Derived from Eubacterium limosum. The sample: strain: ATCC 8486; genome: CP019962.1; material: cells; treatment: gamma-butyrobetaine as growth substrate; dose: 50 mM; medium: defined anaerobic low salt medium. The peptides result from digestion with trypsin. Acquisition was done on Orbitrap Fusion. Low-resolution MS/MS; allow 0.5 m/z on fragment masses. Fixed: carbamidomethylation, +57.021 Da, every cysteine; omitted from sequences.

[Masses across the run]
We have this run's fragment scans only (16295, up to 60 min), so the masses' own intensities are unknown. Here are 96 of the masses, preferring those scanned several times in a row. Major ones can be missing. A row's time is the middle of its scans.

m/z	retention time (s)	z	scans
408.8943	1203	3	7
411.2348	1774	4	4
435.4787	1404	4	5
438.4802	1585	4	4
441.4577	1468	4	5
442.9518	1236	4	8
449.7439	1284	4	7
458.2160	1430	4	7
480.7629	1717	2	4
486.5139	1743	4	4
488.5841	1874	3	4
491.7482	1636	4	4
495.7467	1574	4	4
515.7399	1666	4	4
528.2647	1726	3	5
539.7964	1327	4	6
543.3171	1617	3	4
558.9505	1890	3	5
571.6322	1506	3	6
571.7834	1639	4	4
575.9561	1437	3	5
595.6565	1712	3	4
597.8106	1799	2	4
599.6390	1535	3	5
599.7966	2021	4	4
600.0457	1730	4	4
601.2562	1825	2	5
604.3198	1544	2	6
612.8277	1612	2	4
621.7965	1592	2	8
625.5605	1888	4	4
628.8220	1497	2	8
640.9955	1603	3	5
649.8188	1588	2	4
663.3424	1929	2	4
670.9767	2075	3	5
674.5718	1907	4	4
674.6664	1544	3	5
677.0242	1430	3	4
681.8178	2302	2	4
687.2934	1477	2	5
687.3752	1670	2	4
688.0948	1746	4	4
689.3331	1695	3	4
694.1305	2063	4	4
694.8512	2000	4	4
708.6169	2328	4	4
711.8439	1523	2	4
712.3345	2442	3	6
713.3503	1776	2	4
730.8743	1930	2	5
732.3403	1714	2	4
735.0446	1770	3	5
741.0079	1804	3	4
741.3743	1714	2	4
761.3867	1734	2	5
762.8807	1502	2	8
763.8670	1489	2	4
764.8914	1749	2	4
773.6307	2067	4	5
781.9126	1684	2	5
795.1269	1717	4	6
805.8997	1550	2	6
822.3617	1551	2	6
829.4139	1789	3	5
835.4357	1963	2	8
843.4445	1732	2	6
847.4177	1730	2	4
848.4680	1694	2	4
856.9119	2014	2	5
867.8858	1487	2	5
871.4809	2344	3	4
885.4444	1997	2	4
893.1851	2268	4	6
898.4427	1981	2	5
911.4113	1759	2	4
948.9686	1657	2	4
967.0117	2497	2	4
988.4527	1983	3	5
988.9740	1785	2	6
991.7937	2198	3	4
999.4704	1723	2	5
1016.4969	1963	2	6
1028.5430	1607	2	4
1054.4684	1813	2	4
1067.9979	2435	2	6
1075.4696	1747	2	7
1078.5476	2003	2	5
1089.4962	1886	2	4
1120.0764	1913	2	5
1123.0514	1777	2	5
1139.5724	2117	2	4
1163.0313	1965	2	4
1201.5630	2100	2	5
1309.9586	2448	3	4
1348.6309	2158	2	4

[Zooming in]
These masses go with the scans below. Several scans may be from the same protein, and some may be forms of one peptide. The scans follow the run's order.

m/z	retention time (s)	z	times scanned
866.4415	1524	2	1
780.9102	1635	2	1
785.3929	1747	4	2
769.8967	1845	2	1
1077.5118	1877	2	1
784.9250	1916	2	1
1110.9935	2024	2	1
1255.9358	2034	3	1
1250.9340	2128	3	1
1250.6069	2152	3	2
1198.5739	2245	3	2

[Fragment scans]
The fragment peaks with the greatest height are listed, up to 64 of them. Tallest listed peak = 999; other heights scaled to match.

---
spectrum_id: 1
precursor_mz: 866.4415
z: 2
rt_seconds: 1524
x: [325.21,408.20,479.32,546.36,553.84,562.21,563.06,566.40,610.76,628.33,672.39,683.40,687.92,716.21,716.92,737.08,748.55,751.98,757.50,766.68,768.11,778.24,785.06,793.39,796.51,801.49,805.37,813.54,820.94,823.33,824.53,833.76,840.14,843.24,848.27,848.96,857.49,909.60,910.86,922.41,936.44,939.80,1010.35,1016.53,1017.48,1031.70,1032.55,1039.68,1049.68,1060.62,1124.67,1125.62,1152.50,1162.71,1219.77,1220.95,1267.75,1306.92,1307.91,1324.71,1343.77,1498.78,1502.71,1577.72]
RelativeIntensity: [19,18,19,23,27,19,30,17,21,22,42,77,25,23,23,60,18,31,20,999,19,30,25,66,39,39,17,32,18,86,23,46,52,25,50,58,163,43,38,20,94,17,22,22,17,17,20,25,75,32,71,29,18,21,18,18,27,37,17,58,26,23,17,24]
Potential peptides:
  AEPQSGILIEQTGSSSK: secure
From: Bifunctional metallophosphatase/5'-nucleotidase (B2M23_11945, A0AAC9QV12)
Annotation:
mz,ion
566.40,y6
823.33,y8
936.44,y9
1049.68,y10
1162.71,y11
766.68,y15^2
683.40,b7
796.51,b8
909.60,b9
1267.75,b12
1324.71,b13
1498.78,b15
1032.55,y10-NH3
857.49,prec-H2O^2

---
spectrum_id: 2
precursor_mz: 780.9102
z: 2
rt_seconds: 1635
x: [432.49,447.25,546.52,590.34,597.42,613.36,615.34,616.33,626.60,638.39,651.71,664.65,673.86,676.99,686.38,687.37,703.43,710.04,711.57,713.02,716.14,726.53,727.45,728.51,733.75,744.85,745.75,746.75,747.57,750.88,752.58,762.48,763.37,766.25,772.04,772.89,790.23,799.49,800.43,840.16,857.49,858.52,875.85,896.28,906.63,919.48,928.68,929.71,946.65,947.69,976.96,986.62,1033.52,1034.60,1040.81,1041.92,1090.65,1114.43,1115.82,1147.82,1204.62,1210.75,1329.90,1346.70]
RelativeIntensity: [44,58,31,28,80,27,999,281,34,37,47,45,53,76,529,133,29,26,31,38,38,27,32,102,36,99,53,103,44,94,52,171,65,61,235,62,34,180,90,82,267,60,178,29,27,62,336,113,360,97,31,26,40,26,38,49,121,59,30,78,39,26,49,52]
Potential peptides:
  LTAAGGGSFLAPASQGR: secure
From: Bifunctional metallophosphatase/5'-nucleotidase (B2M23_11945, A0AAC9QV12)
Annotation:
mz,ion
447.25,y4
686.38,y7
799.49,y8
946.65,y9
1033.52,y10
1090.65,y11
1147.82,y12
1204.62,y13
1346.70,y15
762.48,b9
857.49,b10-H2O
928.68,b11-H2O
597.42,b8-H2O or y6-H2O
615.34,y6 or b8
772.04,prec-H2O^2
687.37,y7 M+1
763.37,b9 M+1
800.43,y8 M+1
858.52,b10-H2O M+1
929.71,b11-H2O M+1
947.69,y9 M+1
1034.60,y10 M+1

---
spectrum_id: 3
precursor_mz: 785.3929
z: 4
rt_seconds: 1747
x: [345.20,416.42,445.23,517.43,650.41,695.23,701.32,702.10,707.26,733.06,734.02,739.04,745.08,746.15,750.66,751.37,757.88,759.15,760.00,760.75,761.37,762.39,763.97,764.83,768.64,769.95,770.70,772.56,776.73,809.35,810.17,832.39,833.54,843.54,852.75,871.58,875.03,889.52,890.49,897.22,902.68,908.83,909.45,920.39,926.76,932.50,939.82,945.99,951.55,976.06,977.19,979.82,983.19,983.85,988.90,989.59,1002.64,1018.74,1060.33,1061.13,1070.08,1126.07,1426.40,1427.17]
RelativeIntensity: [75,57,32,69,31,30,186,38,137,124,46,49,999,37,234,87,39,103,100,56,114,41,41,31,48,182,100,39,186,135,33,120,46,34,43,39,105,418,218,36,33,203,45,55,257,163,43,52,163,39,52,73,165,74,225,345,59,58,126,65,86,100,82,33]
Potential peptides:
  NLTVLHTNDMHGALVSSGTSTIGADETAGIR: probable
From: Bifunctional metallophosphatase/5'-nucleotidase (B2M23_11945, A0AAC9QV12)
Annotation:
mz,ion
345.20,y3
416.42,y4
517.43,y5
761.37,y7
832.39,y8
889.52,y9
445.23,y9^2
1002.64,y10
809.35,b15^2
1018.74,b20^2
769.95,b23^3
875.03,b26^3
908.83,b27^3
1426.40,b29^2
951.55,b29^3
988.90,b30^3
843.54,b16-H2O^2
745.08,b22-H2O^3 or b22-NH3^3
833.54,y8 M+1
890.49,y9 M+1

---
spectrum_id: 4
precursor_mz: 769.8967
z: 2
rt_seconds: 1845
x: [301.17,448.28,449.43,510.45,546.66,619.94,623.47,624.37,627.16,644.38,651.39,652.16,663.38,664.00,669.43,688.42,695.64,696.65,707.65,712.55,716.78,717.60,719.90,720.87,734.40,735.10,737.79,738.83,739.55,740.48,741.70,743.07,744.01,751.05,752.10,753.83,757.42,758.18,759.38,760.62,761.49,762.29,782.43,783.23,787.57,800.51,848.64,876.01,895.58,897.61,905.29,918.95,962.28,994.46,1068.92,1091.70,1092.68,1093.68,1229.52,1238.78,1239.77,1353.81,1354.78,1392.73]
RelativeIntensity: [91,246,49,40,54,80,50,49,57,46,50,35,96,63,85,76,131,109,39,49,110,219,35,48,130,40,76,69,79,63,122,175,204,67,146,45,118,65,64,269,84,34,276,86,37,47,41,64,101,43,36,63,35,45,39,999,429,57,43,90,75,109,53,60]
Potential peptides:
  NADFPVLSANTVYK: secure
From: Bifunctional metallophosphatase/5'-nucleotidase (B2M23_11945, A0AAC9QV12)
Annotation:
mz,ion
510.45,y4
624.37,y5
695.64,y6
782.43,y7
895.58,y8
1091.70,y10
1238.78,y11
619.94,y11^2
1353.81,y12
301.17,b3
448.28,b4
644.38,b6
757.42,b7
1392.73,b13
739.55,b7-H2O
897.61,b9-H2O
449.43,b4 M+1
1092.68,y10 M+1
1239.77,y11 M+1
1354.78,y12 M+1

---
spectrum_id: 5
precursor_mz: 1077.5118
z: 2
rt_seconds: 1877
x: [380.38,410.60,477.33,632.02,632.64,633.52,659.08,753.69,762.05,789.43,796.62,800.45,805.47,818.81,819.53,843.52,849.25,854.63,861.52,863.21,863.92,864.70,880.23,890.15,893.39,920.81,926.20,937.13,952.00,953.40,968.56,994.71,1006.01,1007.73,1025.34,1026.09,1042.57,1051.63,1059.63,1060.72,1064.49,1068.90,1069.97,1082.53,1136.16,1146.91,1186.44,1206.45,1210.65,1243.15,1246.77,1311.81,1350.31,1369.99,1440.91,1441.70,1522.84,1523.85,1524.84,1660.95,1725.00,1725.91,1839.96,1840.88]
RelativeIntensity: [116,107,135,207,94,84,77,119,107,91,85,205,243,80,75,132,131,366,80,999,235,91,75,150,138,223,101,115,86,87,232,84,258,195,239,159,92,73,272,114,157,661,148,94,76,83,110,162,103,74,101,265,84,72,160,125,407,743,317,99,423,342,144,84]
Potential peptides:
  GSGIDPSTQTELYNTLSDAGK: probable
From: Copper-exporting P-type ATPase (PTZ04_07000, A0ABT5UM52)
Annotation:
mz,ion
477.33,y5
805.47,y8
968.56,y9
1210.65,y11
1311.81,y12
1725.00,y16
863.21,y16^2
1839.96,y17
920.81,y17^2
843.52,b9
1186.44,b12
1523.85,y14-NH3
1660.95,b16-NH3
1068.90,prec-H2O^2
1524.84,y14-NH3 M+1
1725.91,y16 M+1
1840.88,y17 M+1

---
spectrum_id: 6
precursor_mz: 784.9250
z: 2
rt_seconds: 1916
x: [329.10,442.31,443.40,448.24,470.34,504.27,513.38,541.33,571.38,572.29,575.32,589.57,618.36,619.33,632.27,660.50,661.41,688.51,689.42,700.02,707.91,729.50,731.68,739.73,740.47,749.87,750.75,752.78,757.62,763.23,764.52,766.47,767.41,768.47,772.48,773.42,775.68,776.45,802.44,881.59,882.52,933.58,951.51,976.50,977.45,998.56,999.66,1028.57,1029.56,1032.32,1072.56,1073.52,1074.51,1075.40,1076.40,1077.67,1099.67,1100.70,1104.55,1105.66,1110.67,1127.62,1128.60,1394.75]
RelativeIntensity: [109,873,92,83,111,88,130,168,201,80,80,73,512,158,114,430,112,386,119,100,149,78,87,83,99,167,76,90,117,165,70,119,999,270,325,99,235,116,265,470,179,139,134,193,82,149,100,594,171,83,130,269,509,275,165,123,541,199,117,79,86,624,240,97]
Potential peptides:
  GIEGIAFNPVEPVAR: secure
From: Bifunctional metallophosphatase/5'-nucleotidase (B2M23_11945, A0AAC9QV12)
Annotation:
mz,ion
442.31,y4
571.38,y5
767.41,y7
881.59,y8
1028.57,y9
1099.67,y10
700.02,y13^2
470.34,b5
541.33,b6
688.51,b7
802.44,b8
998.56,b10
1127.62,b11
1394.75,b14
1110.67,b11-NH3
513.38,a6
443.40,y4 M+1
572.29,y5 M+1
689.42,b7 M+1
768.47,y7 M+1
882.52,y8 M+1
999.66,b10 M+1
1029.56,y9 M+1
1100.70,y10 M+1
1128.60,b11 M+1

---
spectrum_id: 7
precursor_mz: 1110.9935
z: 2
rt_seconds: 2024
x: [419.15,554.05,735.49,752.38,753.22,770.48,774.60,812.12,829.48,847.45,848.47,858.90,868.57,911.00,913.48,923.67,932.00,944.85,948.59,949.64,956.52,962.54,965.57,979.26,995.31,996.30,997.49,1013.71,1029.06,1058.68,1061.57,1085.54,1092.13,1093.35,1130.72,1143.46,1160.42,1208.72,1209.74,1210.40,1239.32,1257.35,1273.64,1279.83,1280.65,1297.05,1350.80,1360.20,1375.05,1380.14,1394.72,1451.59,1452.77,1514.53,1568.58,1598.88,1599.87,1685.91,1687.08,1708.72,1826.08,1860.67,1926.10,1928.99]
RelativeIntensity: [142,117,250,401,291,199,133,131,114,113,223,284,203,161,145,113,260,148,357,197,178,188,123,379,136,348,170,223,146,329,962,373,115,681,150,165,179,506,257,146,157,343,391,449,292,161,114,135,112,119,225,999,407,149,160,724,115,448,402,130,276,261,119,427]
Potential peptides:
  YENESFGDAFLTEDEIVDK: secure
From: Hydrolase of the HAD superfamily (B2M23_05560, A0AAC9W530)
Annotation:
mz,ion
847.45,y7
948.59,y8
1061.57,y9
1208.72,y10
1279.83,y11
1394.72,y12
1598.88,y14
1685.91,y15
1928.99,y17
770.48,b6
1160.42,b10
1273.64,b11
829.48,y7-H2O
752.38,b6-H2O
1143.46,b10-NH3
949.64,y8 M+1
1209.74,y10 M+1
1280.65,y11 M+1
1599.87,y14 M+1
1687.08,y15 M+1

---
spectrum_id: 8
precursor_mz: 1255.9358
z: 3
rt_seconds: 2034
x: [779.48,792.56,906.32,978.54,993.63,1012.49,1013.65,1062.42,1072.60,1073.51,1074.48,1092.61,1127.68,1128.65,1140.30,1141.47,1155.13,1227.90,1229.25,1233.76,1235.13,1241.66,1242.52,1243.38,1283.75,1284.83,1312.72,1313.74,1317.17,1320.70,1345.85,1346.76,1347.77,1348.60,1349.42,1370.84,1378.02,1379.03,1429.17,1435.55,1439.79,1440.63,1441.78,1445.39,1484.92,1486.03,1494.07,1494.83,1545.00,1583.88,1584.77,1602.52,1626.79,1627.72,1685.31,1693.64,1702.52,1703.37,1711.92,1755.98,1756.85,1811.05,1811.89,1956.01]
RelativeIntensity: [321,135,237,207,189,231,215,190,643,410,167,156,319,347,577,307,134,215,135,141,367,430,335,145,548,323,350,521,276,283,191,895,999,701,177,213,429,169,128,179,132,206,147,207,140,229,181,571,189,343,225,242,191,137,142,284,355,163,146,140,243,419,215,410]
Potential peptides:
  RVEDTLNAIDGVSNVQVSLEDAQATM[+15.9949]DVTDTVTDK: secure
From: Copper-exporting P-type ATPase (PTZ04_07000, A0ABT5UM52)
Annotation:
mz,ion
779.48,y7
993.63,y9
1241.66,y11
1312.72,y12
1440.63,y13
1626.79,y15
1956.01,y18
978.54,y18^2
1378.02,y26^2
1012.49,b9
1127.68,b10
1283.75,b12
1370.84,b13
1484.92,b14
1583.88,b15
792.56,b15^2
1711.92,b16
1811.05,b17
906.32,b17^2
1227.90,b23^2
1313.74,b25^2
1545.00,b29^2
1602.52,b30^2
1702.52,b32^2
1693.64,b32-H2O^2
1755.98,y33^2 or y16
1242.52,y11 M+1
1284.83,b12 M+1
1441.78,y13 M+1
1584.77,b15 M+1
1627.72,y15 M+1
1811.89,b17 M+1

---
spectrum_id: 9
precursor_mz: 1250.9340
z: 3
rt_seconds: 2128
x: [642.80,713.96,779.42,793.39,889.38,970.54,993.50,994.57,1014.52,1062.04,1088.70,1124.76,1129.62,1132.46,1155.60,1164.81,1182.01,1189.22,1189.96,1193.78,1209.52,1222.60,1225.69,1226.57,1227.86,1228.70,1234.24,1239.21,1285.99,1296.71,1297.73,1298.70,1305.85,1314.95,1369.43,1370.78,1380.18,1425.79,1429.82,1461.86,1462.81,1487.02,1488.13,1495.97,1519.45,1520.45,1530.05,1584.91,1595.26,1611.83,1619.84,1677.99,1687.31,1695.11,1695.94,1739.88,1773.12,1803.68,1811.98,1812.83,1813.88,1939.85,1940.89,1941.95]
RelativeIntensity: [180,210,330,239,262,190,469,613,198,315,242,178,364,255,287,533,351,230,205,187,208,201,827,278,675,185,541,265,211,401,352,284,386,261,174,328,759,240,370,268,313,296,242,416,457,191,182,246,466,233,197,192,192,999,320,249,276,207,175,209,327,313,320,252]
Relative to scan 8, the neutral mass is about 15.01 Da lighter. Shared peaks include scan 8's y7 and y9. Moved by the same mass, divided by the ion's charge: that scan's b32^2 to 1695.11, y18^2 to 970.54.
Potential peptides:
  RVEDTLN[+0.9840]AIDGVSNVQVSLEDAQATMDVTDTVTDK: uncertain
  RVEDTLNAIDGVSN[+0.9840]VQVSLEDAQATMDVTDTVTDK: outside chance
Positional isomers that this scan does not fully resolve.
From: Copper-exporting P-type ATPase (PTZ04_07000, A0ABT5UM52), if the peptide is right
Annotation, assuming the first:
mz,ion
779.42,y7
993.50,y9
1225.69,y11
1296.71,y12
1495.97,y14
1739.88,y16
1939.85,y18
970.54,y18^2
1234.24,y23^2
1461.86,y28^2
1519.45,y29^2
642.80,b12^2
1584.91,b15
793.39,b15^2
1811.98,b17
1487.02,b28^2
1695.11,b32^2
1370.78,b26-H2O^2
1124.76,y10 or y21-H2O^2
1226.57,y11 M+1
1297.73,y12 M+1
1812.83,b17 M+1
1940.89,y18 M+1

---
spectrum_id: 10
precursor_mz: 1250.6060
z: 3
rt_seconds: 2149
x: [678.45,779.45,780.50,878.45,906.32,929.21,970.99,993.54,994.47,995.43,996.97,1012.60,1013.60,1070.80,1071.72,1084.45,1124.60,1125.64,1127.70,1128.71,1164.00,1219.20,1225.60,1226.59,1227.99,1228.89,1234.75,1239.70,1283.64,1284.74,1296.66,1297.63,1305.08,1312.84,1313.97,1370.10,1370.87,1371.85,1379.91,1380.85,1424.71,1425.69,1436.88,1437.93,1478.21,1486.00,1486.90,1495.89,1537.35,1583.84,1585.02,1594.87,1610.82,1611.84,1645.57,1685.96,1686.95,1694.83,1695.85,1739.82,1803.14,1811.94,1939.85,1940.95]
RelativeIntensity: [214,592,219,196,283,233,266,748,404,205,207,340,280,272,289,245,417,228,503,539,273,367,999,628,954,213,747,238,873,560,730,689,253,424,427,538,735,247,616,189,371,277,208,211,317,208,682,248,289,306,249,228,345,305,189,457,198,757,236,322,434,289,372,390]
Relative to scan 8, this peptide measures about 15.99 Da lighter. Shared peaks include that scan's b9, b10, b15, b17^2, b23^2, b25^2, y7 and y9. Moved by the same mass: scan 8's y11 to 1225.60, y12 to 1296.66, y13 to 1424.71, y15 to 1610.82, y18 to 1939.85.
Potential peptides:
  RVEDTLNAIDGVSNVQVSLEDAQATMDVTDTVTDK: secure
From: Copper-exporting P-type ATPase (PTZ04_07000, A0ABT5UM52)
Annotation:
mz,ion
678.45,y6
779.45,y7
878.45,y8
993.54,y9
1124.60,y10
1225.60,y11
1296.66,y12
1424.71,y13
1495.89,y14
1610.82,y15
1739.82,y16
1939.85,y18
1084.45,y20^2
1012.60,b9
1127.70,b10
1583.84,b15
906.32,b17^2
1070.80,b20^2
1164.00,b22^2
1227.99,b23^2
1313.97,b25^2
1436.88,b27^2
1283.64,y24^2 or b12
780.50,y7 M+1
994.47,y9 M+1
1013.60,b9 M+1
1125.64,y10 M+1
1226.59,y11 M+1
1297.63,y12 M+1
1425.69,y13 M+1
1585.02,b15 M+1
1611.84,y15 M+1
1940.95,y18 M+1

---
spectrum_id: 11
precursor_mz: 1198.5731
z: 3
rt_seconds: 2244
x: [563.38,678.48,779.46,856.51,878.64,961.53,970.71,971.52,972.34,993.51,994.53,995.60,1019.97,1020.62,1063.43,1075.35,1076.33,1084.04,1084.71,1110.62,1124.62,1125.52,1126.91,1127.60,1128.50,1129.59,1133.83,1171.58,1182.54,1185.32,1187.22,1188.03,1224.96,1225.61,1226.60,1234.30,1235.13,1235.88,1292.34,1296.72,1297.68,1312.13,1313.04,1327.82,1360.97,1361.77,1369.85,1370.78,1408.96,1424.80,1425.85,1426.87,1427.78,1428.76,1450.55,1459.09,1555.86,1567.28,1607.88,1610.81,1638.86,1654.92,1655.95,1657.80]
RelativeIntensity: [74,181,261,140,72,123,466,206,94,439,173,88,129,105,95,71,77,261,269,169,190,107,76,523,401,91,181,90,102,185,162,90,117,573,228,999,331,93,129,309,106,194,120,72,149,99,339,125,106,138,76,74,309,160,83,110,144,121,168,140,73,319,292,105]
Against scan 10, this peptide measures about 156.10 Da lighter. Recurring here: that scan's y8, y9, y10, y11, y12, y13, y15 and y20^2. Shifted by that mass: scan 10's b9 to 856.51 (b8 here), b15 to 1427.78 (b14 here).
Potential peptides:
  VEDTLNAIDGVSNVQVSLEDAQATMDVTDTVTDK: secure
From: Copper-exporting P-type ATPase (PTZ04_07000, A0ABT5UM52)
Annotation:
mz,ion
563.38,y5
678.48,y6
779.46,y7
878.64,y8
993.51,y9
1124.62,y10
1225.61,y11
1296.72,y12
1424.80,y13
1610.81,y15
970.71,y18^2
1019.97,y19^2
1084.04,y20^2
1133.83,y21^2
1234.30,y23^2
1312.13,y25^2
1369.85,y26^2
856.51,b8
1127.60,b11
1427.78,b14
1555.86,b15
1654.92,b16
1185.32,b23^2
1459.09,b28^2
961.53,y18-H2O^2
1110.62,b11-NH3
1292.34,b25-H2O^2
994.53,y9 M+1
1125.52,y10 M+1
1128.50,b11 M+1
1226.60,y11 M+1
1297.68,y12 M+1
1425.85,y13 M+1
1428.76,b14 M+1
1655.95,b16 M+1

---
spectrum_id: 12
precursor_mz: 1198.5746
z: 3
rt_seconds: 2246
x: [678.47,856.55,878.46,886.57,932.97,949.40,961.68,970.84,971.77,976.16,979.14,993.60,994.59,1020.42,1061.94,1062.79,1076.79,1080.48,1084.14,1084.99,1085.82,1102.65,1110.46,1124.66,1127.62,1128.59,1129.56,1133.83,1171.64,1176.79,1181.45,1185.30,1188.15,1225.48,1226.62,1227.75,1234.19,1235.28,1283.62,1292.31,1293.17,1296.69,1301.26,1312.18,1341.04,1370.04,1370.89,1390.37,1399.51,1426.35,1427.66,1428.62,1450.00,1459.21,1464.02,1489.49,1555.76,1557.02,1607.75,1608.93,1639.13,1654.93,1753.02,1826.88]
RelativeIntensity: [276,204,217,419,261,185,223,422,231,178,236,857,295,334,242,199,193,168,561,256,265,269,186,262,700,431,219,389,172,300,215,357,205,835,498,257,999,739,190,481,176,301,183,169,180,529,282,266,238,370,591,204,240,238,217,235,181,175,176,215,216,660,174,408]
Same precursor as scan 11 and at about the same time. Shared peaks include that scan's y12, y18^2, y19^2, y20^2, y21^2, y23^2, y25^2 and y26^2.
Potential peptides:
  VEDTLNAIDGVSNVQVSLEDAQATMDVTDTVTDK: probable
From: Copper-exporting P-type ATPase (PTZ04_07000, A0ABT5UM52)
Annotation:
mz,ion
678.47,y6
878.46,y8
993.60,y9
1124.66,y10
1296.69,y12
970.84,y18^2
1020.42,y19^2
1084.14,y20^2
1133.83,y21^2
1234.19,y23^2
1283.62,y24^2
1312.18,y25^2
1370.04,y26^2
1426.35,y27^2
856.55,b8
1127.62,b11
1427.66,b14
1555.76,b15
1654.93,b16
1085.82,b21^2
1185.30,b23^2
1301.26,b25^2
961.68,y18-H2O^2
1076.79,b21-H2O^2
1292.31,b25-H2O^2
1450.00,b28-H2O^2
994.59,y9 M+1
1128.59,b11 M+1
1428.62,b14 M+1

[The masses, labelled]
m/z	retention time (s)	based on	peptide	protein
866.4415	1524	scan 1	AEPQSGILIEQTGSSSK	Bifunctional metallophosphatase/5'-nucleotidase (A0AAC9QV12)
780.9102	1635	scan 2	LTAAGGGSFLAPASQGR	Bifunctional metallophosphatase/5'-nucleotidase (A0AAC9QV12)
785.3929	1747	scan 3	NLTVLHTNDMHGALVSSGTSTIGADETAGIR	Bifunctional metallophosphatase/5'-nucleotidase (A0AAC9QV12)
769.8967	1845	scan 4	NADFPVLSANTVYK	Bifunctional metallophosphatase/5'-nucleotidase (A0AAC9QV12)
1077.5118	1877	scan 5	GSGIDPSTQTELYNTLSDAGK	Copper-exporting P-type ATPase (A0ABT5UM52)
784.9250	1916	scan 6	GIEGIAFNPVEPVAR	Bifunctional metallophosphatase/5'-nucleotidase (A0AAC9QV12)
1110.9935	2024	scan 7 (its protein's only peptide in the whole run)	YENESFGDAFLTEDEIVDK	Hydrolase of the HAD superfamily (A0AAC9W530) (rests on one peptide)
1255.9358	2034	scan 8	RVEDTLNAIDGVSNVQVSLEDAQATM[+15.9949]DVTDTVTDK	Copper-exporting P-type ATPase (A0ABT5UM52)
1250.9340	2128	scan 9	RVEDTLN[+0.9840]AIDGVSNVQVSLEDAQATMDVTDTVTDK (uncertain)	Copper-exporting P-type ATPase (A0ABT5UM52), if the peptide is right
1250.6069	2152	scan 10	RVEDTLNAIDGVSNVQVSLEDAQATMDVTDTVTDK	Copper-exporting P-type ATPase (A0ABT5UM52)
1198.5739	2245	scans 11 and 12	VEDTLNAIDGVSNVQVSLEDAQATMDVTDTVTDK	Copper-exporting P-type ATPase (A0ABT5UM52)

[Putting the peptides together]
- Scans 1, 2, 3, 4 and 6: 5 peptides of Bifunctional metallophosphatase/5'-nucleotidase (B2M23_11945, A0AAC9QV12). These scans cover residues 74-104, 168-181, 232-246, 306-322 and 594-610 of its 769 residues.
- Scans 5, 8, 10, 11 and 12: 3 peptides of Copper-exporting P-type ATPase (PTZ04_07000, A0ABT5UM52). These scans cover residues 535-555 and 812-846 of its 864 residues. Scan 9 may belong here too.